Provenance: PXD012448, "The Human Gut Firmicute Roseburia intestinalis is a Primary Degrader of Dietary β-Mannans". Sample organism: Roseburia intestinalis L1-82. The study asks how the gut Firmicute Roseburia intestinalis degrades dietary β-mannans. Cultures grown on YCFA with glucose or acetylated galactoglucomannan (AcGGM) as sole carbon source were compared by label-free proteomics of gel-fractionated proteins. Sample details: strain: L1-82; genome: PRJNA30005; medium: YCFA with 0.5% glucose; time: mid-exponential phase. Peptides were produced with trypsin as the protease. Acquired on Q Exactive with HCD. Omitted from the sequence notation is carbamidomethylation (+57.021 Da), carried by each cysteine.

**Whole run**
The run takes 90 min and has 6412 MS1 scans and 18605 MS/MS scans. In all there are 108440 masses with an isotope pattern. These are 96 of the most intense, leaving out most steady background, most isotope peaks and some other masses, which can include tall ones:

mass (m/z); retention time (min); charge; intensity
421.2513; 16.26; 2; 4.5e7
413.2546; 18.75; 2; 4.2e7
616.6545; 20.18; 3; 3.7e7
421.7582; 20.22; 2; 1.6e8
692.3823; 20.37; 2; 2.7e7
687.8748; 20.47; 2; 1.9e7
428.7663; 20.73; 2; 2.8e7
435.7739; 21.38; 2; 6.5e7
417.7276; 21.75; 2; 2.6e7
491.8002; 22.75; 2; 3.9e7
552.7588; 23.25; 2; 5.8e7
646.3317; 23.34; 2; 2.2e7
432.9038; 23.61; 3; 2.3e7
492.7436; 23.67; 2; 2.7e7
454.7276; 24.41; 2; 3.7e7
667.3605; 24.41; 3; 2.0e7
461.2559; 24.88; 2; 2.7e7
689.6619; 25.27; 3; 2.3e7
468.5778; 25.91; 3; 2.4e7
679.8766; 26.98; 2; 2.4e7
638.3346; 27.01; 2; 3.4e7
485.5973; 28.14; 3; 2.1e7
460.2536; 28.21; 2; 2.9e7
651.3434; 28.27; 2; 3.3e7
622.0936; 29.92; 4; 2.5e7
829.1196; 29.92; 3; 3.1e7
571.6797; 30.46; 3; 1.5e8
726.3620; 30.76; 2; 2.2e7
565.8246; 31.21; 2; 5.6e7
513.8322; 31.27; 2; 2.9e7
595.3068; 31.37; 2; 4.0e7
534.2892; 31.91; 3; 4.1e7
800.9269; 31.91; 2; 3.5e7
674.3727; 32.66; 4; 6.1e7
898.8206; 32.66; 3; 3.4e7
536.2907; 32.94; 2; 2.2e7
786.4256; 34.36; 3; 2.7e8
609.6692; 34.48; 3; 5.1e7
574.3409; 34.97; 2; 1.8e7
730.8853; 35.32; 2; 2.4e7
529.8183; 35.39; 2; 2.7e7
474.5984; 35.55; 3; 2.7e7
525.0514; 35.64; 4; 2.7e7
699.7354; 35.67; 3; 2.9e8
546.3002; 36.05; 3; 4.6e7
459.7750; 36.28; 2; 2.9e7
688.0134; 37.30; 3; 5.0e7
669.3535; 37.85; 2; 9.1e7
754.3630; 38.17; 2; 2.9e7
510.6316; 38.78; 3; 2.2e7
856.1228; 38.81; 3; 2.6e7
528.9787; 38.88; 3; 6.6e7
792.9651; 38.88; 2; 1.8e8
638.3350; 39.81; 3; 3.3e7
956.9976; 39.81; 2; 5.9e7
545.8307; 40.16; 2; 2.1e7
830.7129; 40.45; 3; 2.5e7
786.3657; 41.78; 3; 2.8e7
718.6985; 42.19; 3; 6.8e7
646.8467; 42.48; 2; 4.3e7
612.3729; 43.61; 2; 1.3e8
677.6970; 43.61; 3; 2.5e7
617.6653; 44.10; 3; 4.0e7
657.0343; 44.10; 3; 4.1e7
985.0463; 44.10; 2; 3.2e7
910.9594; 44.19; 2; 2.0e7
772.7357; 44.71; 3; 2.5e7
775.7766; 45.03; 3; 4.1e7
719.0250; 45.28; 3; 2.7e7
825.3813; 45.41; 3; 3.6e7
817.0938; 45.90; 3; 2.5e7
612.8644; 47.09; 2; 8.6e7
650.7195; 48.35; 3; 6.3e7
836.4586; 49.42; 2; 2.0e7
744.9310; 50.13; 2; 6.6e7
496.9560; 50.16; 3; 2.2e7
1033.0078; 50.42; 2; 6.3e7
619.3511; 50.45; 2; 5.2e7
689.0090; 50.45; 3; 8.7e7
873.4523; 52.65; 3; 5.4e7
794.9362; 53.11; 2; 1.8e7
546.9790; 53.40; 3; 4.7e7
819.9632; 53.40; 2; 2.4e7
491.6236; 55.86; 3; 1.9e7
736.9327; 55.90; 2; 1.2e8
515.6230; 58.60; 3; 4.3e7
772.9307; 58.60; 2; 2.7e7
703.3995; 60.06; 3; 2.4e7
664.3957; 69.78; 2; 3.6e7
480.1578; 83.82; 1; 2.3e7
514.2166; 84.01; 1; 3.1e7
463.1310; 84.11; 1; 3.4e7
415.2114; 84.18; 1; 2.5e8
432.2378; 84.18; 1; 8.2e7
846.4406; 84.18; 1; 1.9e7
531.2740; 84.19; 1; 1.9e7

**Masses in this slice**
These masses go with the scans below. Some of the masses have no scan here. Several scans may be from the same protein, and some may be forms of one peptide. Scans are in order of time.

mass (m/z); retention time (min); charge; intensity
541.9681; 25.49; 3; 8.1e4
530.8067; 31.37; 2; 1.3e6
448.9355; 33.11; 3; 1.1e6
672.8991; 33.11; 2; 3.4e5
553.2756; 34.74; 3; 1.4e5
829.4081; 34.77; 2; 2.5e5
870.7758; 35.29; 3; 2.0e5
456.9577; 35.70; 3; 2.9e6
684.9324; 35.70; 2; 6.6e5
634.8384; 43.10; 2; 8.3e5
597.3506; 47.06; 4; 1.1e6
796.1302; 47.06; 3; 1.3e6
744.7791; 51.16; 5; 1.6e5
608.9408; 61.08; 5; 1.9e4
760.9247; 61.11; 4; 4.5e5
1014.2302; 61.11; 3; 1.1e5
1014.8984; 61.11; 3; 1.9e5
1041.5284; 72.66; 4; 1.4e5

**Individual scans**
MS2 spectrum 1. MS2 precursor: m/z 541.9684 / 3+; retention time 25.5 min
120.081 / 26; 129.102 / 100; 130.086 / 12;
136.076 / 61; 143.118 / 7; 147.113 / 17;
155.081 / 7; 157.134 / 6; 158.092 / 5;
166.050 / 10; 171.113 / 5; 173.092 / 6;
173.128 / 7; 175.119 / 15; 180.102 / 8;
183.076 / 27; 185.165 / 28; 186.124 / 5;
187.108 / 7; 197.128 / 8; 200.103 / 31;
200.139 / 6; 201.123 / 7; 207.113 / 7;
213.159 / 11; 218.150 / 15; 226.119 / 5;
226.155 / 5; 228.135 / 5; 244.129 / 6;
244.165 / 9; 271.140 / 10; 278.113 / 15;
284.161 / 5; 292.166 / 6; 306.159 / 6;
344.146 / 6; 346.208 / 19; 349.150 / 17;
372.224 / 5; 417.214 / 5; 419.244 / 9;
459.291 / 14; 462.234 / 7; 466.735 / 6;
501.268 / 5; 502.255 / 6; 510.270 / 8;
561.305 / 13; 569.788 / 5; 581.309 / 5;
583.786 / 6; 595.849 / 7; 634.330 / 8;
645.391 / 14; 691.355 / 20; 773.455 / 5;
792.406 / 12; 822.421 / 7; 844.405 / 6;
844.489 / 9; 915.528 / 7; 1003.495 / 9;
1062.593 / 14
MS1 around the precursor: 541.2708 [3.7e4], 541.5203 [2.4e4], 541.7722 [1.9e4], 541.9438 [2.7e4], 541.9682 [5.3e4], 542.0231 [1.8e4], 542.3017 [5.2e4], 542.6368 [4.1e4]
Proposed peptides: {"AQAYKFAAQSVLGAAK": "99%"}
Peak assignments:
120.081 / 26 (Imm-F); 129.102 / 100 (y1-H2O+); 130.086 / 12 (y1-NH3+);
136.076 / 61 (Imm-Y); 143.118 / 7 (internal LG-CO); 147.113 / 17 (y1+);
155.081 / 7 (unknown); 157.134 / 6 (unknown); 158.092 / 5 (unknown);
166.050 / 10 (unknown); 171.113 / 5 (internal LG); 173.092 / 6 (unknown);
173.128 / 7 (unknown); 175.119 / 15 (unknown); 180.102 / 8 (unknown);
183.076 / 27 (b2-NH3+); 185.165 / 28 (internal VL-CO); 186.124 / 5 (unknown);
187.108 / 7 (internal SV); 197.128 / 8 (unknown); 200.103 / 31 (b2+);
200.139 / 6 (y2-H2O+); 201.123 / 7 (y2-NH3+); 207.113 / 7 (unknown);
213.159 / 11 (internal VL); 218.150 / 15 (y2+); 226.119 / 5 (unknown);
226.155 / 5 (unknown); 228.135 / 5 (unknown); 244.129 / 6 (unknown);
244.165 / 9 (unknown); 271.140 / 10 (b3+); 278.113 / 15 (unknown);
284.161 / 5 (unknown); 292.166 / 6 (internal YK); 306.159 / 6 (unknown);
344.146 / 6 (unknown); 346.208 / 19 (y4+); 349.150 / 17 (unknown);
372.224 / 5 (unknown); 417.214 / 5 (b8-H2O++); 419.244 / 9 (unknown);
459.291 / 14 (y5+); 462.234 / 7 (unknown); 466.735 / 6 (unknown);
501.268 / 5 (unknown); 502.255 / 6 (unknown); 510.270 / 8 (internal AYKF);
561.305 / 13 (unknown); 569.788 / 5 (unknown); 581.309 / 5 (unknown);
583.786 / 6 (unknown); 595.849 / 7 (y12++); 634.330 / 8 (unknown);
645.391 / 14 (y7+); 691.355 / 20 (b6-H2O+); 773.455 / 5 (y8+);
792.406 / 12 (unknown); 822.421 / 7 (unknown); 844.405 / 6 (unknown);
844.489 / 9 (y9+); 915.528 / 7 (y10+); 1003.495 / 9 (unknown);
1062.593 / 14 (y11+)

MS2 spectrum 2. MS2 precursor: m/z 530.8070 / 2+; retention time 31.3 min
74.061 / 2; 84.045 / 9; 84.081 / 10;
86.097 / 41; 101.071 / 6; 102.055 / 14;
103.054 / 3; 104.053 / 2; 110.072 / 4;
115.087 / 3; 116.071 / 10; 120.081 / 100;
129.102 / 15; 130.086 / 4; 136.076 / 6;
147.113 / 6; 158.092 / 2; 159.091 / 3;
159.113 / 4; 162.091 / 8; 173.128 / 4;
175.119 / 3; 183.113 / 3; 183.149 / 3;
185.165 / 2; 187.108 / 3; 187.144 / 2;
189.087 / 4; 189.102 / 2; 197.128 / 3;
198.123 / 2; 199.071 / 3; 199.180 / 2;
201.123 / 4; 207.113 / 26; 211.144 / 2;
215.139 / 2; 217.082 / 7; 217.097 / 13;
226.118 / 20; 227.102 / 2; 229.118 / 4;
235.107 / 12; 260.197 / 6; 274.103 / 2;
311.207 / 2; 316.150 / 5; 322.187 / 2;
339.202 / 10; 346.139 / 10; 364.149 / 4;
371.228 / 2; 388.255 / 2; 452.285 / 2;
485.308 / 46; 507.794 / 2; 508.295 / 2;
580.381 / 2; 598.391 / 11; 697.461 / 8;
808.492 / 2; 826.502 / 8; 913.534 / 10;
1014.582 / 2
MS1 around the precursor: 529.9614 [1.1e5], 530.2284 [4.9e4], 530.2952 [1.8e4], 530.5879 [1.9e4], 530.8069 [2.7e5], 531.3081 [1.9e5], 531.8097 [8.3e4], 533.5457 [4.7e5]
Proposed peptides: {"FSEVLPQIK": "99%"}
Peak assignments:
74.061 / 2 (unknown); 84.045 / 9 (Imm-E-H2O); 84.081 / 10 (Imm-K-NH3);
86.097 / 41 (Imm-L/I); 101.071 / 6 (Imm-Q); 102.055 / 14 (Imm-E);
103.054 / 3 (unknown); 104.053 / 2 (unknown); 110.072 / 4 (unknown);
115.087 / 3 (unknown); 116.071 / 10 (unknown); 120.081 / 100 (Imm-F);
129.102 / 15 (y1-H2O+); 130.086 / 4 (y1-NH3+); 136.076 / 6 (unknown);
147.113 / 6 (y1+); 158.092 / 2 (unknown); 159.091 / 3 (unknown);
159.113 / 4 (unknown); 162.091 / 8 (unknown); 173.128 / 4 (unknown);
175.119 / 3 (unknown); 183.113 / 3 (unknown); 183.149 / 3 (internal LP-CO);
185.165 / 2 (unknown); 187.108 / 3 (unknown); 187.144 / 2 (unknown);
189.087 / 4 (internal SE-CO); 189.102 / 2 (unknown); 197.128 / 3 (unknown);
198.123 / 2 (internal PQ-CO); 199.071 / 3 (internal SE-H2O); 199.180 / 2 (unknown);
201.123 / 4 (internal EV-CO); 207.113 / 26 (a2+); 211.144 / 2 (internal LP);
215.139 / 2 (unknown); 217.082 / 7 (internal SE); 217.097 / 13 (b2-H2O+);
226.118 / 20 (internal PQ); 227.102 / 2 (unknown); 229.118 / 4 (internal EV);
235.107 / 12 (b2+); 260.197 / 6 (y2+); 274.103 / 2 (unknown);
311.207 / 2 (unknown); 316.150 / 5 (internal SEV); 322.187 / 2 (unknown);
339.202 / 10 (internal LPQ); 346.139 / 10 (b3-H2O+); 364.149 / 4 (b3+);
371.228 / 2 (y3-NH3+); 388.255 / 2 (y3+); 452.285 / 2 (internal LPQI);
485.308 / 46 (y4+); 507.794 / 2 (unknown); 508.295 / 2 (unknown);
580.381 / 2 (unknown); 598.391 / 11 (y5+); 697.461 / 8 (y6+);
808.492 / 2 (y7-H2O+); 826.502 / 8 (y7+); 913.534 / 10 (y8+);
1014.582 / 2 (unknown)

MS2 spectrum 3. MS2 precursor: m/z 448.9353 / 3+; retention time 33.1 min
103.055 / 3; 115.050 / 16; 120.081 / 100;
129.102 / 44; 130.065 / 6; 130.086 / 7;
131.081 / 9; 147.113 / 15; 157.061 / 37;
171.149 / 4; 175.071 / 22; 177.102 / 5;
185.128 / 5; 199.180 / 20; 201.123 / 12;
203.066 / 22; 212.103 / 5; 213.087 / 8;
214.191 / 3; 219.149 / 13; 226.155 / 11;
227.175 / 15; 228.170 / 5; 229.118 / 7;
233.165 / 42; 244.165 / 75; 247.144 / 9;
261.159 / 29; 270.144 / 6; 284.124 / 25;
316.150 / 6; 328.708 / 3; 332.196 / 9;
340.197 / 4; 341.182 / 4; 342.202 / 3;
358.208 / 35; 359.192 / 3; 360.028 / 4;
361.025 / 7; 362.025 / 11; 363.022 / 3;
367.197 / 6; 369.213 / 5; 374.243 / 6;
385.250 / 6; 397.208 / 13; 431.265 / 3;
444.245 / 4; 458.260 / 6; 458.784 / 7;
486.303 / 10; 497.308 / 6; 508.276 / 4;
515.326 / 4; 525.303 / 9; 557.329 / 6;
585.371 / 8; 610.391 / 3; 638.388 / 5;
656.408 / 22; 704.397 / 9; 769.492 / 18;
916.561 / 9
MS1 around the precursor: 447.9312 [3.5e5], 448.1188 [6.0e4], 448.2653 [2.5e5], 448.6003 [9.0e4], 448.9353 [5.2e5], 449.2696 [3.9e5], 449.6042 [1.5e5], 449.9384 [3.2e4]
Proposed peptides: {"SDILFLAVKPNK": "99%"}
Peak assignments:
103.055 / 3 (unknown); 115.050 / 16 (unknown); 120.081 / 100 (Imm-F);
129.102 / 44 (y1-H2O+); 130.065 / 6 (unknown); 130.086 / 7 (y1-NH3+);
131.081 / 9 (y2++); 147.113 / 15 (y1+); 157.061 / 37 (unknown);
171.149 / 4 (unknown); 175.071 / 22 (a2+); 177.102 / 5 (unknown);
185.128 / 5 (unknown); 199.180 / 20 (unknown); 201.123 / 12 (unknown);
203.066 / 22 (b2+); 212.103 / 5 (unknown); 213.087 / 8 (unknown);
214.191 / 3 (unknown); 219.149 / 13 (unknown); 226.155 / 11 (unknown);
227.175 / 15 (unknown); 228.170 / 5 (unknown); 229.118 / 7 (unknown);
233.165 / 42 (unknown); 244.165 / 75 (unknown); 247.144 / 9 (unknown);
261.159 / 29 (unknown); 270.144 / 6 (unknown); 284.124 / 25 (unknown);
316.150 / 6 (b3+); 328.708 / 3 (y6++); 332.196 / 9 (internal FLA);
340.197 / 4 (y3-H2O+); 341.182 / 4 (y3-NH3+); 342.202 / 3 (internal DIL);
358.208 / 35 (y3+); 359.192 / 3 (unknown); 360.028 / 4 (unknown);
361.025 / 7 (unknown); 362.025 / 11 (unknown); 363.022 / 3 (unknown);
367.197 / 6 (unknown); 369.213 / 5 (unknown); 374.243 / 6 (internal ILF);
385.250 / 6 (y7++); 397.208 / 13 (unknown); 431.265 / 3 (internal FLAV);
444.245 / 4 (unknown); 458.260 / 6 (unknown); 458.784 / 7 (y8++);
486.303 / 10 (y4+); 497.308 / 6 (unknown); 508.276 / 4 (unknown);
515.326 / 4 (y9++); 525.303 / 9 (unknown); 557.329 / 6 (unknown);
585.371 / 8 (y5+); 610.391 / 3 (unknown); 638.388 / 5 (unknown);
656.408 / 22 (y6+); 704.397 / 9 (unknown); 769.492 / 18 (y7+);
916.561 / 9 (y8+)
Looks chimeric with: KIPDAIFVVDPK, charge 3, m/z 447.93; its peaks: y2+ 244.165, y3+ 359.192, y4+ 458.260, b5+ 525.303, y5+ 557.329, b6+ 638.388, y6+ 704.397

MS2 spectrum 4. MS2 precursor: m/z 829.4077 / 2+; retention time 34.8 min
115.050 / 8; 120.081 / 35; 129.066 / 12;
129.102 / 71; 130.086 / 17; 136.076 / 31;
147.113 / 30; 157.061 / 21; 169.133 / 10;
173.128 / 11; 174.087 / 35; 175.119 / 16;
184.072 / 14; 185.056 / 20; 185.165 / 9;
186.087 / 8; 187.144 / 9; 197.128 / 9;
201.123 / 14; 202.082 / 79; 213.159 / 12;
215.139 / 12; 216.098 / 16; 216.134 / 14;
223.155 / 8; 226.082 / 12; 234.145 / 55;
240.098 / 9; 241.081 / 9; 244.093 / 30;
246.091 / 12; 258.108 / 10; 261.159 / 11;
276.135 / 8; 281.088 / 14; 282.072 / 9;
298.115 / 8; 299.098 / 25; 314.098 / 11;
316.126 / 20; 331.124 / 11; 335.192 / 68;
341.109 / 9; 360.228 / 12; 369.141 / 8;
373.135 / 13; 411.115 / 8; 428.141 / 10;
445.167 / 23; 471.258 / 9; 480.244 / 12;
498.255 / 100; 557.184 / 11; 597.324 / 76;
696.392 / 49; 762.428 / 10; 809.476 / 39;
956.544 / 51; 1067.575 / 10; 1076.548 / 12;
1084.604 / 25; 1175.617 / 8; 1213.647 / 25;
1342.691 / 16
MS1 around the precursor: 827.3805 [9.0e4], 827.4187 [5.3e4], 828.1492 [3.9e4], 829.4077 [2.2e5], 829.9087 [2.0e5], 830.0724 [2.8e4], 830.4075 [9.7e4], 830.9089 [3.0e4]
Proposed peptides: {"NSNEEQFLVVYTSK": "99%"}
Peak assignments:
115.050 / 8 (unknown); 120.081 / 35 (Imm-F); 129.066 / 12 (unknown);
129.102 / 71 (y1-H2O+); 130.086 / 17 (y1-NH3+); 136.076 / 31 (Imm-Y);
147.113 / 30 (y1+); 157.061 / 21 (unknown); 169.133 / 10 (unknown);
173.128 / 11 (unknown); 174.087 / 35 (a2+); 175.119 / 16 (unknown);
184.072 / 14 (b2-H2O+); 185.056 / 20 (b2-NH3+); 185.165 / 9 (internal LV-CO);
186.087 / 8 (unknown); 187.144 / 9 (unknown); 197.128 / 9 (unknown);
201.123 / 14 (unknown); 202.082 / 79 (b2+); 213.159 / 12 (internal LV);
215.139 / 12 (unknown); 216.098 / 16 (internal NE-CO); 216.134 / 14 (y2-H2O+);
223.155 / 8 (unknown); 226.082 / 12 (internal NE-H2O); 234.145 / 55 (y2+);
240.098 / 9 (internal EQ-H2O); 241.081 / 9 (unknown); 244.093 / 30 (internal NE);
246.091 / 12 (unknown); 258.108 / 10 (internal EQ); 261.159 / 11 (internal FL);
276.135 / 8 (internal QF); 281.088 / 14 (unknown); 282.072 / 9 (unknown);
298.115 / 8 (b3-H2O+); 299.098 / 25 (b3-NH3+); 314.098 / 11 (unknown);
316.126 / 20 (b3+); 331.124 / 11 (internal SNE); 335.192 / 68 (y3+);
341.109 / 9 (unknown); 360.228 / 12 (internal FLV); 369.141 / 8 (unknown);
373.135 / 13 (internal NEE); 411.115 / 8 (unknown); 428.141 / 10 (b4-NH3+);
445.167 / 23 (b4+); 471.258 / 9 (unknown); 480.244 / 12 (y4-H2O+);
498.255 / 100 (y4+); 557.184 / 11 (b5-NH3+); 597.324 / 76 (y5+);
696.392 / 49 (y6+); 762.428 / 10 (unknown); 809.476 / 39 (y7+);
956.544 / 51 (y8+); 1067.575 / 10 (y9-NH3+); 1076.548 / 12 (unknown);
1084.604 / 25 (y9+); 1175.617 / 8 (unknown); 1213.647 / 25 (y10+);
1342.691 / 16 (y11+)

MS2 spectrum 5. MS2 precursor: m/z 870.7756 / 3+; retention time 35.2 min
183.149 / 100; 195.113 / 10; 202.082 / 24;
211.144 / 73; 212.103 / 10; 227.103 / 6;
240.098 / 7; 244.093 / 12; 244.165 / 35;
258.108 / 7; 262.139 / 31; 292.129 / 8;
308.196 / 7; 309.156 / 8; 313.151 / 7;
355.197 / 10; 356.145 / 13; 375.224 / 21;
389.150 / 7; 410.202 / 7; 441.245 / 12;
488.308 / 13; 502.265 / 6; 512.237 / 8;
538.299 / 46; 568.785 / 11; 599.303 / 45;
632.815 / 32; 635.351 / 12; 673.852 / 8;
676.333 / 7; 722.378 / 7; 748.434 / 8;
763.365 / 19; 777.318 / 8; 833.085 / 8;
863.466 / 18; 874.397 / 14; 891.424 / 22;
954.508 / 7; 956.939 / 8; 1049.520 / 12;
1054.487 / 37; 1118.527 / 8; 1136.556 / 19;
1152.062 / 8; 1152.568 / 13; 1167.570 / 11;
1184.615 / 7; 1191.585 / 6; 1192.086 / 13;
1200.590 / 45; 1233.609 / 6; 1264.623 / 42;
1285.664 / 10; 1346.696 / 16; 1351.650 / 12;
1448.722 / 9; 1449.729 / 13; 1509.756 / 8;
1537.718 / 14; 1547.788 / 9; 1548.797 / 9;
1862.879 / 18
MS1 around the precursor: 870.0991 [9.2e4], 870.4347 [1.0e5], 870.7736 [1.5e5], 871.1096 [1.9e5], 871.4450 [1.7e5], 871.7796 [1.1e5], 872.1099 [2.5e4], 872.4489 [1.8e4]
Proposed peptides: {"NSNEEQFLVVYTSKEQIPEEPK picked at isotope +2": "85%"}
Peak assignments:
183.149 / 100 (unknown); 195.113 / 10 (unknown); 202.082 / 24 (b2+);
211.144 / 73 (unknown); 212.103 / 10 (unknown); 227.103 / 6 (unknown);
240.098 / 7 (unknown); 244.093 / 12 (unknown); 244.165 / 35 (y2+);
258.108 / 7 (unknown); 262.139 / 31 (unknown); 292.129 / 8 (unknown);
308.196 / 7 (unknown); 309.156 / 8 (unknown); 313.151 / 7 (unknown);
355.197 / 10 (y3-H2O+); 356.145 / 13 (unknown); 375.224 / 21 (unknown);
389.150 / 7 (unknown); 410.202 / 7 (unknown); 441.245 / 12 (unknown);
488.308 / 13 (unknown); 502.265 / 6 (unknown); 512.237 / 8 (unknown);
538.299 / 46 (unknown); 568.785 / 11 (unknown); 599.303 / 45 (y5+);
632.815 / 32 (unknown); 635.351 / 12 (unknown); 673.852 / 8 (unknown);
676.333 / 7 (unknown); 722.378 / 7 (unknown); 748.434 / 8 (unknown);
763.365 / 19 (unknown); 777.318 / 8 (unknown); 833.085 / 8 (unknown);
863.466 / 18 (unknown); 874.397 / 14 (unknown); 891.424 / 22 (unknown);
954.508 / 7 (unknown); 956.939 / 8 (unknown); 1049.520 / 12 (unknown);
1054.487 / 37 (unknown); 1118.527 / 8 (unknown); 1136.556 / 19 (unknown);
1152.062 / 8 (unknown); 1152.568 / 13 (unknown); 1167.570 / 11 (unknown);
1184.615 / 7 (y10+); 1191.585 / 6 (unknown); 1192.086 / 13 (unknown);
1200.590 / 45 (unknown); 1233.609 / 6 (unknown); 1264.623 / 42 (unknown);
1285.664 / 10 (y11+); 1346.696 / 16 (unknown); 1351.650 / 12 (unknown);
1448.722 / 9 (y12+); 1449.729 / 13 (y12+ isotope); 1509.756 / 8 (unknown);
1537.718 / 14 (unknown); 1547.788 / 9 (y13+); 1548.797 / 9 (y13+ isotope);
1862.879 / 18 (unknown)

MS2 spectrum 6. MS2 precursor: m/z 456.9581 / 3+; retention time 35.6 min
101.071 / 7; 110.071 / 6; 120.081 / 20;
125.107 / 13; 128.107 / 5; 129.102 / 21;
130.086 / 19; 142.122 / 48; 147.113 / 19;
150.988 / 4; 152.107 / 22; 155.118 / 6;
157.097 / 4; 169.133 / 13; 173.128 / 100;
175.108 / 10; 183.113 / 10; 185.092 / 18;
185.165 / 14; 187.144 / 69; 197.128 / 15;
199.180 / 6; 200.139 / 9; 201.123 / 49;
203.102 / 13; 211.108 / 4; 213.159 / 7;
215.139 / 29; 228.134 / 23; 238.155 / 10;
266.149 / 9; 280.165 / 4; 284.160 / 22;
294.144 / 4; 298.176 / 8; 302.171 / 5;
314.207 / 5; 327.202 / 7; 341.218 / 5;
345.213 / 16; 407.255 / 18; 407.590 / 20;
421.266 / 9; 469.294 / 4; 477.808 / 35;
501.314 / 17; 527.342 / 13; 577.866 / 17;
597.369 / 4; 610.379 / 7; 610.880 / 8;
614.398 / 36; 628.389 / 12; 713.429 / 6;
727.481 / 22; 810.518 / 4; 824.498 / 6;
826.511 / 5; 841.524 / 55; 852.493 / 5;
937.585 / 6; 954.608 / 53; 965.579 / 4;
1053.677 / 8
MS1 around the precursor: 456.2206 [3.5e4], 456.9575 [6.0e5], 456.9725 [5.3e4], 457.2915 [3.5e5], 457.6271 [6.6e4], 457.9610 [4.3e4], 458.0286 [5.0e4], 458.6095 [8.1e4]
Proposed peptides: {"LTTVLNLLRPTK": "99%"}
Peak assignments:
101.071 / 7 (unknown); 110.071 / 6 (unknown); 120.081 / 20 (unknown);
125.107 / 13 (unknown); 128.107 / 5 (unknown); 129.102 / 21 (y1-H2O+);
130.086 / 19 (y1-NH3+); 142.122 / 48 (unknown); 147.113 / 19 (y1+);
150.988 / 4 (unknown); 152.107 / 22 (unknown); 155.118 / 6 (unknown);
157.097 / 4 (unknown); 169.133 / 13 (unknown); 173.128 / 100 (internal TV-CO);
175.108 / 10 (internal TT-CO); 183.113 / 10 (internal TV-H2O); 185.092 / 18 (internal TT-H2O);
185.165 / 14 (internal VL-CO); 187.144 / 69 (a2+); 197.128 / 15 (b2-H2O+);
199.180 / 6 (unknown); 200.139 / 9 (internal LN-CO); 201.123 / 49 (internal TV);
203.102 / 13 (internal TT); 211.108 / 4 (unknown); 213.159 / 7 (internal VL);
215.139 / 29 (b2+); 228.134 / 23 (internal LN); 238.155 / 10 (unknown);
266.149 / 9 (unknown); 280.165 / 4 (unknown); 284.160 / 22 (internal TTV-H2O);
294.144 / 4 (unknown); 298.176 / 8 (b3-H2O+); 302.171 / 5 (internal TTV);
314.207 / 5 (internal TVL); 327.202 / 7 (y3-H2O+); 341.218 / 5 (internal LNL);
345.213 / 16 (y3+); 407.255 / 18 (unknown); 407.590 / 20 (unknown);
421.266 / 9 (y7++); 469.294 / 4 (y8-NH3++); 477.808 / 35 (y8++);
501.314 / 17 (y4+); 527.342 / 13 (y9++); 577.866 / 17 (y10++);
597.369 / 4 (y5-NH3+); 610.379 / 7 (unknown); 610.880 / 8 (unknown);
614.398 / 36 (y5+); 628.389 / 12 (y11++); 713.429 / 6 (unknown);
727.481 / 22 (y6+); 810.518 / 4 (unknown); 824.498 / 6 (y7-NH3+);
826.511 / 5 (unknown); 841.524 / 55 (y7+); 852.493 / 5 (unknown);
937.585 / 6 (y8-NH3+); 954.608 / 53 (y8+); 965.579 / 4 (unknown);
1053.677 / 8 (y9+)

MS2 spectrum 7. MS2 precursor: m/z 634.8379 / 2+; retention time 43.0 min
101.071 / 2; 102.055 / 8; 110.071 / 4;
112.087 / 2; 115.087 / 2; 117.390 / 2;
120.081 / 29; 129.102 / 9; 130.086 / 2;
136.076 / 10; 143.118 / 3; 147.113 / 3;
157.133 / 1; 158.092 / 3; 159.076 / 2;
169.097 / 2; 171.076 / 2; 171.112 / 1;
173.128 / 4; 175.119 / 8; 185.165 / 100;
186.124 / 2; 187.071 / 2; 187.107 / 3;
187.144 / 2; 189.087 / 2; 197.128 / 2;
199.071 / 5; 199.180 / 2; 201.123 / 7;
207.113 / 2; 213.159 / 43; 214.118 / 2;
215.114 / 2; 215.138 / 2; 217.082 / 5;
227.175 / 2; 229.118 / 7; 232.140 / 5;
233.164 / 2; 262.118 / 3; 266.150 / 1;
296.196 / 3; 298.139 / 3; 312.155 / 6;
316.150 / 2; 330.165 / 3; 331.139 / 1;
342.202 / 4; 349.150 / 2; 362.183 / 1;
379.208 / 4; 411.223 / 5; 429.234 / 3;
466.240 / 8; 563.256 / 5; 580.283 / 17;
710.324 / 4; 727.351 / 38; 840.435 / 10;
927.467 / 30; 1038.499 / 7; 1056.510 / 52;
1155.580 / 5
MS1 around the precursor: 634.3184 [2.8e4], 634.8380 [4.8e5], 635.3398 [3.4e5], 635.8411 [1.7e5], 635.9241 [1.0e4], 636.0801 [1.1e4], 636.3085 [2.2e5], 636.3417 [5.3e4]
Proposed peptides: {"LVESLFNSFGR": "99%"}
Peak assignments:
101.071 / 2 (unknown); 102.055 / 8 (Imm-E); 110.071 / 4 (unknown);
112.087 / 2 (Imm-R-NH3); 115.087 / 2 (unknown); 117.390 / 2 (unknown);
120.081 / 29 (Imm-F); 129.102 / 9 (unknown); 130.086 / 2 (unknown);
136.076 / 10 (unknown); 143.118 / 3 (unknown); 147.113 / 3 (unknown);
157.133 / 1 (unknown); 158.092 / 3 (y1-NH3+); 159.076 / 2 (unknown);
169.097 / 2 (unknown); 171.076 / 2 (unknown); 171.112 / 1 (unknown);
173.128 / 4 (internal SL-CO); 175.119 / 8 (y1+); 185.165 / 100 (a2+);
186.124 / 2 (unknown); 187.071 / 2 (unknown); 187.107 / 3 (unknown);
187.144 / 2 (unknown); 189.087 / 2 (internal ES-CO); 197.128 / 2 (unknown);
199.071 / 5 (internal ES-H2O); 199.180 / 2 (unknown); 201.123 / 7 (internal SL);
207.113 / 2 (unknown); 213.159 / 43 (b2+); 214.118 / 2 (unknown);
215.114 / 2 (y2-NH3+); 215.138 / 2 (unknown); 217.082 / 5 (internal ES);
227.175 / 2 (unknown); 229.118 / 7 (internal VE); 232.140 / 5 (y2+);
233.164 / 2 (unknown); 262.118 / 3 (internal FN); 266.150 / 1 (unknown);
296.196 / 3 (unknown); 298.139 / 3 (internal VES-H2O); 312.155 / 6 (internal ESL-H2O);
316.150 / 2 (internal VES); 330.165 / 3 (internal ESL); 331.139 / 1 (internal FNS-H2O);
342.202 / 4 (b3+); 349.150 / 2 (internal FNS); 362.183 / 1 (y3-NH3+);
379.208 / 4 (y3+); 411.223 / 5 (b4-H2O+); 429.234 / 3 (b4+);
466.240 / 8 (y4+); 563.256 / 5 (y5-NH3+); 580.283 / 17 (y5+);
710.324 / 4 (y6-NH3+); 727.351 / 38 (y6+); 840.435 / 10 (y7+);
927.467 / 30 (y8+); 1038.499 / 7 (y9-H2O+); 1056.510 / 52 (y9+);
1155.580 / 5 (y10+)

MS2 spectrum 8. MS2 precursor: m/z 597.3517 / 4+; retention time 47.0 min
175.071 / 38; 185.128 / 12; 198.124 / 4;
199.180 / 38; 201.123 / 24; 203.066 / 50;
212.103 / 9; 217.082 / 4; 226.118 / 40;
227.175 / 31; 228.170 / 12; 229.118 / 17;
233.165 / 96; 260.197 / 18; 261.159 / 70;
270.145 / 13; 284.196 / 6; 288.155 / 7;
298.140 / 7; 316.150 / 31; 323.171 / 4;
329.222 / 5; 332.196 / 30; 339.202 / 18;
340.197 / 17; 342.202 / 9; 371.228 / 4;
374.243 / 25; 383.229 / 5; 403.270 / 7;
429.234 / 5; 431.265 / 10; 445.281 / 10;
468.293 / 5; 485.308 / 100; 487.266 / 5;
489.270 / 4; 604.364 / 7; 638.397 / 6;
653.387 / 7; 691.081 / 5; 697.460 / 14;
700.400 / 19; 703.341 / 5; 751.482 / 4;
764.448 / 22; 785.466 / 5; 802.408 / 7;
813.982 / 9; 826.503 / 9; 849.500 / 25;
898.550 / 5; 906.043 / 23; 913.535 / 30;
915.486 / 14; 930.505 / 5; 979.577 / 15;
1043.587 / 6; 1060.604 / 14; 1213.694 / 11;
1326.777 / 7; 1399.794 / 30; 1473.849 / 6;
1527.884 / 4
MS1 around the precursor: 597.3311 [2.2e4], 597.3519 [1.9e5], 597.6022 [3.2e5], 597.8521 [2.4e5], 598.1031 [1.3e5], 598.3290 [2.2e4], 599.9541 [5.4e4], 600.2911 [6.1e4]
Against scan 3, this peptide measures about 1041.59 Da heavier. Shared peaks include that scan's b2+ and b3+. Shifted by that mass, divided by the ion's charge: that scan's y3+ to 1399.794 (y12+ here), y4+ to 1527.884 (y13+ here), y6++ to 849.500 (y15++ here), y7++ to 906.043 (y16++ here), y8++ to 979.577 (y17++ here).
Proposed peptides: {"SDILFLAVKPNKFSEVLPQIK": "99%"}
Peak assignments:
175.071 / 38 (a2+); 185.128 / 12 (internal LA); 198.124 / 4 (internal PQ-CO);
199.180 / 38 (internal IL-CO); 201.123 / 24 (internal DI-CO); 203.066 / 50 (b2+);
212.103 / 9 (internal PN); 217.082 / 4 (internal SE); 226.118 / 40 (internal PQ);
227.175 / 31 (internal IL); 228.170 / 12 (internal VK); 229.118 / 17 (internal DI);
233.165 / 96 (internal LF-CO); 260.197 / 18 (y2+); 261.159 / 70 (internal LF);
270.145 / 13 (unknown); 284.196 / 6 (internal LAV); 288.155 / 7 (a3+);
298.140 / 7 (b3-H2O+); 316.150 / 31 (b3+); 323.171 / 4 (unknown);
329.222 / 5 (unknown); 332.196 / 30 (internal FLA); 339.202 / 18 (internal LPQ);
340.197 / 17 (internal KPN); 342.202 / 9 (internal DIL); 371.228 / 4 (y3-NH3+);
374.243 / 25 (internal ILF); 383.229 / 5 (unknown); 403.270 / 7 (unknown);
429.234 / 5 (b4+); 431.265 / 10 (internal FLAV); 445.281 / 10 (internal LFLA);
468.293 / 5 (internal KPNK); 485.308 / 100 (y4+); 487.266 / 5 (internal PNKF);
489.270 / 4 (internal DILF); 604.364 / 7 (y16+++); 638.397 / 6 (unknown);
653.387 / 7 (y17+++); 691.081 / 5 (y18+++); 697.460 / 14 (y6+);
700.400 / 19 (y12++); 703.341 / 5 (internal PNKFSE); 751.482 / 4 (unknown);
764.448 / 22 (y13++); 785.466 / 5 (unknown); 802.408 / 7 (unknown);
813.982 / 9 (y14++); 826.503 / 9 (y7+); 849.500 / 25 (y15++);
898.550 / 5 (unknown); 906.043 / 23 (y16++); 913.535 / 30 (y8+);
915.486 / 14 (unknown); 930.505 / 5 (unknown); 979.577 / 15 (y17++);
1043.587 / 6 (unknown); 1060.604 / 14 (y9+); 1213.694 / 11 (unknown);
1326.777 / 7 (b12+); 1399.794 / 30 (y12+); 1473.849 / 6 (b13+);
1527.884 / 4 (y13+)

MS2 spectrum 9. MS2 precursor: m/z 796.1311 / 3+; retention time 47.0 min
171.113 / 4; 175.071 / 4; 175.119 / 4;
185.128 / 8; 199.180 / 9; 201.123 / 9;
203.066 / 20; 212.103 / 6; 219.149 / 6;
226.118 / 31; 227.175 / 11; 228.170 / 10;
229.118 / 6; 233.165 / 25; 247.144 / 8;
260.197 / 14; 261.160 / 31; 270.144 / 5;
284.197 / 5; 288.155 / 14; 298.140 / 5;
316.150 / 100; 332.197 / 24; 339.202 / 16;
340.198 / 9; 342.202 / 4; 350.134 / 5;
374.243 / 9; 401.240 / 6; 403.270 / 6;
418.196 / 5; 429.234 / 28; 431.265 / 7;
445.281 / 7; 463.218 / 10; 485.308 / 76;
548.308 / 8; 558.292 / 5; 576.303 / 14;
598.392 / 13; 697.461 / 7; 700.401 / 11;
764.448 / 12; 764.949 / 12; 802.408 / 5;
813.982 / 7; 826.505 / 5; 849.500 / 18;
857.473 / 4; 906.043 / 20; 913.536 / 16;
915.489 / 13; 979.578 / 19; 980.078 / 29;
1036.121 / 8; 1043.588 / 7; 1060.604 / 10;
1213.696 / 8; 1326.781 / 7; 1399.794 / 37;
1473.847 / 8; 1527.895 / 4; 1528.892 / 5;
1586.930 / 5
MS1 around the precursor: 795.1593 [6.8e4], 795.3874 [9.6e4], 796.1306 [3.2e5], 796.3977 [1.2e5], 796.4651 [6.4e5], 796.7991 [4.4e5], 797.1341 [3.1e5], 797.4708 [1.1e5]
Same neutral mass as scan 8, at another charge and at about the same time. Shared peaks include scan 8's y12+, y12++, y13+, y13++, y14++, y15++, y16++ and y17++.
Proposed peptides: {"SDILFLAVKPNKFSEVLPQIK": "99%"}
Peak assignments:
171.113 / 4 (internal AV); 175.071 / 4 (a2+); 175.119 / 4 (unknown);
185.128 / 8 (internal LA); 199.180 / 9 (internal IL-CO); 201.123 / 9 (internal DI-CO);
203.066 / 20 (b2+); 212.103 / 6 (internal PN); 219.149 / 6 (unknown);
226.118 / 31 (internal PQ); 227.175 / 11 (internal IL); 228.170 / 10 (internal VK);
229.118 / 6 (internal DI); 233.165 / 25 (internal LF-CO); 247.144 / 8 (unknown);
260.197 / 14 (y2+); 261.160 / 31 (internal LF); 270.144 / 5 (unknown);
284.197 / 5 (internal LAV); 288.155 / 14 (a3+); 298.140 / 5 (b3-H2O+);
316.150 / 100 (b3+); 332.197 / 24 (internal FLA); 339.202 / 16 (internal LPQ);
340.198 / 9 (internal KPN); 342.202 / 4 (internal DIL); 350.134 / 5 (unknown);
374.243 / 9 (internal ILF); 401.240 / 6 (a4+); 403.270 / 6 (unknown);
418.196 / 5 (unknown); 429.234 / 28 (b4+); 431.265 / 7 (internal FLAV);
445.281 / 7 (internal LFLA); 463.218 / 10 (internal FSEV); 485.308 / 76 (y4+);
548.308 / 8 (a5+); 558.292 / 5 (b5-H2O+); 576.303 / 14 (b5+);
598.392 / 13 (y5+); 697.461 / 7 (y6+); 700.401 / 11 (y12++);
764.448 / 12 (y13++); 764.949 / 12 (y13++ isotope); 802.408 / 5 (unknown);
813.982 / 7 (y14++); 826.505 / 5 (y7+); 849.500 / 18 (y15++);
857.473 / 4 (unknown); 906.043 / 20 (y16++); 913.536 / 16 (y8+);
915.489 / 13 (unknown); 979.578 / 19 (y17++); 980.078 / 29 (y17++ isotope);
1036.121 / 8 (y18++); 1043.588 / 7 (unknown); 1060.604 / 10 (y9+);
1213.696 / 8 (unknown); 1326.781 / 7 (b12+); 1399.794 / 37 (y12+);
1473.847 / 8 (b13+); 1527.895 / 4 (y13+); 1528.892 / 5 (y13+ isotope);
1586.930 / 5 (unknown)

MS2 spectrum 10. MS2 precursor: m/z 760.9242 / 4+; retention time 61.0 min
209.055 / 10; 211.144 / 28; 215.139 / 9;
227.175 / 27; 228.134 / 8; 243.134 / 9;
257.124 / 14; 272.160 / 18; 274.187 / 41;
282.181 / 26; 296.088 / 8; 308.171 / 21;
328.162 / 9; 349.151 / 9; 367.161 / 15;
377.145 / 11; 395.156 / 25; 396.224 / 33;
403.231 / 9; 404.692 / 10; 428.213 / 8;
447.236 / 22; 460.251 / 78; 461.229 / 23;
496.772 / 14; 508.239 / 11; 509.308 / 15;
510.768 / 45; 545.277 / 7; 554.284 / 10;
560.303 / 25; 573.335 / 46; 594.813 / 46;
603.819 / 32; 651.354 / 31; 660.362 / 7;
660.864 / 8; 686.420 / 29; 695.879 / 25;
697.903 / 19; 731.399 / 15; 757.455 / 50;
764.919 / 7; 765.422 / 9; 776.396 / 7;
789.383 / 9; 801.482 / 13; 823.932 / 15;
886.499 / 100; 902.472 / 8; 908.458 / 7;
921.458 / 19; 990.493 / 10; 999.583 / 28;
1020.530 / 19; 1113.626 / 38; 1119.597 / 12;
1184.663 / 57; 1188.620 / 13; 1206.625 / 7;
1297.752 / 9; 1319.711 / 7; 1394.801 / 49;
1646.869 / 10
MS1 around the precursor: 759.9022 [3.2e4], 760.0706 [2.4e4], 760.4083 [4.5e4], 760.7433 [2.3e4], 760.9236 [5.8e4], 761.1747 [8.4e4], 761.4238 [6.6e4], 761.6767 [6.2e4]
Proposed peptides: {"GHLKPDCIVVSIAAGQPIANIEALLGEVR": "99%"}
Peak assignments:
209.055 / 10 (unknown); 211.144 / 28 (internal PI); 215.139 / 9 (internal IE-CO);
227.175 / 27 (internal LL); 228.134 / 8 (internal NI); 243.134 / 9 (internal IE);
257.124 / 14 (internal AGQ); 272.160 / 18 (internal SIA); 274.187 / 41 (y2+);
282.181 / 26 (internal PIA); 296.088 / 8 (unknown); 308.171 / 21 (b3+);
328.162 / 9 (internal AAGQ); 349.151 / 9 (unknown); 367.161 / 15 (unknown);
377.145 / 11 (unknown); 395.156 / 25 (unknown); 396.224 / 33 (internal GQPI);
403.231 / 9 (y3+); 404.692 / 10 (b7++); 428.213 / 8 (internal ANIE);
447.236 / 22 (unknown); 460.251 / 78 (y4+); 461.229 / 23 (unknown);
496.772 / 14 (unknown); 508.239 / 11 (unknown); 509.308 / 15 (internal PIANI);
510.768 / 45 (b9++); 545.277 / 7 (unknown); 554.284 / 10 (unknown);
560.303 / 25 (b10++); 573.335 / 46 (y5+); 594.813 / 46 (b11-H2O++);
603.819 / 32 (b11++); 651.354 / 31 (b12-H2O++); 660.362 / 7 (b12++);
660.864 / 8 (b12++ isotope); 686.420 / 29 (y6+); 695.879 / 25 (b13++);
697.903 / 19 (y13++); 731.399 / 15 (b14++); 757.455 / 50 (y7+);
764.919 / 7 (unknown); 765.422 / 9 (unknown); 776.396 / 7 (unknown);
789.383 / 9 (unknown); 801.482 / 13 (unknown); 823.932 / 15 (b16++);
886.499 / 100 (y8+); 902.472 / 8 (unknown); 908.458 / 7 (unknown);
921.458 / 19 (b8+); 990.493 / 10 (unknown); 999.583 / 28 (y9+);
1020.530 / 19 (b9+); 1113.626 / 38 (y10+); 1119.597 / 12 (b10+);
1184.663 / 57 (y11+); 1188.620 / 13 (b11-H2O+); 1206.625 / 7 (b11+);
1297.752 / 9 (y12+); 1319.711 / 7 (b12+); 1394.801 / 49 (y13+);
1646.869 / 10 (b16+)

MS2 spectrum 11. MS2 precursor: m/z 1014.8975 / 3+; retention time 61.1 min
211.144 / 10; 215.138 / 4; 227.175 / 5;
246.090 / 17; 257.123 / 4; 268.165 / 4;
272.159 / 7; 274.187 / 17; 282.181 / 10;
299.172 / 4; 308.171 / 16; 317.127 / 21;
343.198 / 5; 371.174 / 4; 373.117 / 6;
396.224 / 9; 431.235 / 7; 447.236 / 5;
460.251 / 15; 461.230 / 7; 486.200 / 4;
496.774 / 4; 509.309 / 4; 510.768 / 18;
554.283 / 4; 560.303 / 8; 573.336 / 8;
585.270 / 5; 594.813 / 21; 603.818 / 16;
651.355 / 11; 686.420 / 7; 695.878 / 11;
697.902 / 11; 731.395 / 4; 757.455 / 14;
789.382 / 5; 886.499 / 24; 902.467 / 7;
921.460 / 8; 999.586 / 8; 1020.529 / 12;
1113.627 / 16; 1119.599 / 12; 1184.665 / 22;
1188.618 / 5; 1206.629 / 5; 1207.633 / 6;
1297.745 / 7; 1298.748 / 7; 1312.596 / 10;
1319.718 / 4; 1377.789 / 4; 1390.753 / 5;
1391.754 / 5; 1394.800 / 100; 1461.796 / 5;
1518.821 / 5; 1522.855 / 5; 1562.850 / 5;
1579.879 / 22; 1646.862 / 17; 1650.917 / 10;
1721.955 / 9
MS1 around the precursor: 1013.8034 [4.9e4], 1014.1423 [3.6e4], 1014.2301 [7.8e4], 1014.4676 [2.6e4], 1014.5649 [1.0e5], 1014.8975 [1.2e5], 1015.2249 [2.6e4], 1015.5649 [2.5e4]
Proposed peptides: {"GHLKPDCIVVSIAAGQPIANIEALLGEVR picked at isotope +2": "99%"}
Peak assignments:
211.144 / 10 (internal PI); 215.138 / 4 (unknown); 227.175 / 5 (internal LL);
246.090 / 17 (unknown); 257.123 / 4 (internal AGQ); 268.165 / 4 (unknown);
272.159 / 7 (internal SIA); 274.187 / 17 (y2+); 282.181 / 10 (internal PIA);
299.172 / 4 (internal IAN); 308.171 / 16 (b3+); 317.127 / 21 (unknown);
343.198 / 5 (internal SIAA); 371.174 / 4 (unknown); 373.117 / 6 (internal PDC);
396.224 / 9 (internal GQPI); 431.235 / 7 (unknown); 447.236 / 5 (unknown);
460.251 / 15 (y4+); 461.230 / 7 (b8++); 486.200 / 4 (internal PDCI);
496.774 / 4 (unknown); 509.309 / 4 (internal PIANI); 510.768 / 18 (b9++);
554.283 / 4 (unknown); 560.303 / 8 (b10++); 573.336 / 8 (y5+);
585.270 / 5 (internal PDCIV); 594.813 / 21 (b11-H2O++); 603.818 / 16 (b11++);
651.355 / 11 (b12-H2O++); 686.420 / 7 (y6+); 695.878 / 11 (b13++);
697.902 / 11 (y13++); 731.395 / 4 (b14++); 757.455 / 14 (y7+);
789.382 / 5 (unknown); 886.499 / 24 (y8+); 902.467 / 7 (unknown);
921.460 / 8 (b8+); 999.586 / 8 (y9+); 1020.529 / 12 (b9+);
1113.627 / 16 (y10+); 1119.599 / 12 (b10+); 1184.665 / 22 (y11+);
1188.618 / 5 (b11-H2O+); 1206.629 / 5 (b11+); 1207.633 / 6 (b11+ isotope);
1297.745 / 7 (y12+); 1298.748 / 7 (y12+ isotope); 1312.596 / 10 (unknown);
1319.718 / 4 (b12+); 1377.789 / 4 (unknown); 1390.753 / 5 (b13+);
1391.754 / 5 (b13+ isotope); 1394.800 / 100 (y13+); 1461.796 / 5 (b14+);
1518.821 / 5 (b15+); 1522.855 / 5 (y14+); 1562.850 / 5 (y15-NH3+);
1579.879 / 22 (y15+); 1646.862 / 17 (b16+); 1650.917 / 10 (y16+);
1721.955 / 9 (y17+)

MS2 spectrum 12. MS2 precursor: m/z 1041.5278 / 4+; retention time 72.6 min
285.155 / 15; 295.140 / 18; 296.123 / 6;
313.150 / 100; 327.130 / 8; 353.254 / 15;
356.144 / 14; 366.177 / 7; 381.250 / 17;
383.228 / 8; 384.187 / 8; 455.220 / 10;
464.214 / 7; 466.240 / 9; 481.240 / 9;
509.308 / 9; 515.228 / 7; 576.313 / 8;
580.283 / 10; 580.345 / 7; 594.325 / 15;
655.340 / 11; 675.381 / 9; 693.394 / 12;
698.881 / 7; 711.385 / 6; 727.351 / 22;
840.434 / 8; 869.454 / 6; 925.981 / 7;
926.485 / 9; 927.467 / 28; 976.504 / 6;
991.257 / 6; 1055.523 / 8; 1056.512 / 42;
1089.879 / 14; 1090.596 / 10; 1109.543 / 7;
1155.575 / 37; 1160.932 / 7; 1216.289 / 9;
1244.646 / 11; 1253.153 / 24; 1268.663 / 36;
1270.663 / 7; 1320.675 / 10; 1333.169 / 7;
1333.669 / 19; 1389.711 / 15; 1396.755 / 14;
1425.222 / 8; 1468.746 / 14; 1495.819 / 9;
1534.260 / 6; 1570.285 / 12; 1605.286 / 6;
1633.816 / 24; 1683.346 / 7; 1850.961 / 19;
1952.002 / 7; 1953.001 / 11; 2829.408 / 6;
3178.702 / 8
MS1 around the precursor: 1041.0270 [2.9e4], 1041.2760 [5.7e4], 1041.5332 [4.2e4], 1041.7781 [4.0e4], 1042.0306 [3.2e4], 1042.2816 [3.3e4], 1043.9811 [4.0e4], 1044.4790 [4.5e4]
Proposed peptides: {"AMPNTPALVGAAMSALCPNDKVTPEEVKLVESLFNSFGR picked at isotope +2": "95%"}
Peak assignments:
285.155 / 15 (unknown); 295.140 / 18 (internal PNT-H2O); 296.123 / 6 (unknown);
313.150 / 100 (internal PNT); 327.130 / 8 (internal PND); 353.254 / 15 (unknown);
356.144 / 14 (internal PEE); 366.177 / 7 (unknown); 381.250 / 17 (internal PALV);
383.228 / 8 (internal TPAL); 384.187 / 8 (internal NTPA); 455.220 / 10 (unknown);
464.214 / 7 (unknown); 466.240 / 9 (y4+); 481.240 / 9 (internal PNTPA);
509.308 / 9 (internal PALVGA); 515.228 / 7 (b5+); 576.313 / 8 (unknown);
580.283 / 10 (y5+); 580.345 / 7 (unknown); 594.325 / 15 (internal PNTPAL);
655.340 / 11 (internal PNDKVT); 675.381 / 9 (unknown); 693.394 / 12 (unknown);
698.881 / 7 (y12++); 711.385 / 6 (unknown); 727.351 / 22 (y6+);
840.434 / 8 (y7+); 869.454 / 6 (unknown); 925.981 / 7 (y16++);
926.485 / 9 (y16++ isotope); 927.467 / 28 (y8+); 976.504 / 6 (y17++);
991.257 / 6 (unknown); 1055.523 / 8 (unknown); 1056.512 / 42 (y9+);
1089.879 / 14 (unknown); 1090.596 / 10 (unknown); 1109.543 / 7 (unknown);
1155.575 / 37 (y10+); 1160.932 / 7 (unknown); 1216.289 / 9 (y34+++);
1244.646 / 11 (y22-NH3++); 1253.153 / 24 (y22++); 1268.663 / 36 (y11+);
1270.663 / 7 (unknown); 1320.675 / 10 (unknown); 1333.169 / 7 (y23++);
1333.669 / 19 (y23++ isotope); 1389.711 / 15 (y24++); 1396.755 / 14 (y12+);
1425.222 / 8 (y25++); 1468.746 / 14 (y26++); 1495.819 / 9 (y13+);
1534.260 / 6 (y27++); 1570.285 / 12 (unknown); 1605.286 / 6 (y29++);
1633.816 / 24 (y30++); 1683.346 / 7 (y31++); 1850.961 / 19 (y16+);
1952.002 / 7 (y17+); 1953.001 / 11 (y17+ isotope); 2829.408 / 6 (unknown);
3178.702 / 8 (unknown)

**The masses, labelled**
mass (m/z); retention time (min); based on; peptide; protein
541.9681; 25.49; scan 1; AQAYKFAAQSVLGAAK; proC
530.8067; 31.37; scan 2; FSEVLPQIK; proC
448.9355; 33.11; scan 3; SDILFLAVKPNK; proC
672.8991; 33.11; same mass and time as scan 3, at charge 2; SDILFLAVKPNK; proC
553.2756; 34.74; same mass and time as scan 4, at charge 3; NSNEEQFLVVYTSK; SseB protein N-terminal domain-containing protein (C7G8I3)
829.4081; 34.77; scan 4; NSNEEQFLVVYTSK; SseB protein N-terminal domain-containing protein (C7G8I3)
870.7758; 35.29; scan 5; NSNEEQFLVVYTSKEQIPEEPK picked at isotope +2; SseB protein N-terminal domain-containing protein (C7G8I3)
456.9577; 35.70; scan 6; LTTVLNLLRPTK; SseB protein N-terminal domain-containing protein (C7G8I3)
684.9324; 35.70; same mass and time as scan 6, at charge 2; LTTVLNLLRPTK; SseB protein N-terminal domain-containing protein (C7G8I3)
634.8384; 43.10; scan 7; LVESLFNSFGR; proC
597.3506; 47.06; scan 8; SDILFLAVKPNKFSEVLPQIK; proC
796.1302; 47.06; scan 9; SDILFLAVKPNKFSEVLPQIK; proC
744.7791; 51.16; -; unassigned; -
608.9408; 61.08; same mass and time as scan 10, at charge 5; GHLKPDCIVVSIAAGQPIANIEALLGEVR; proC
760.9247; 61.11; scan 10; GHLKPDCIVVSIAAGQPIANIEALLGEVR; proC
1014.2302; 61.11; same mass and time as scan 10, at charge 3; GHLKPDCIVVSIAAGQPIANIEALLGEVR; proC
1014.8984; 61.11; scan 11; GHLKPDCIVVSIAAGQPIANIEALLGEVR picked at isotope +2; proC
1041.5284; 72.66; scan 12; AMPNTPALVGAAMSALCPNDKVTPEEVKLVESLFNSFGR picked at isotope +2; proC

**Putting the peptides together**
- Scans 1, 2, 3, 7, 8, 9, 10, 11 and 12: 7 peptides of Pyrroline-5-carboxylate reductase (proC, C7G757). These scans cover residues 104-153, 157-195 and 237-252 of its 308 residues.
- Scans 4, 5 and 6: 3 peptides of SseB protein N-terminal domain-containing protein (RIL182_03426, C7G8I3). These scans cover residues 30-41 and 61-82 of its 304 residues.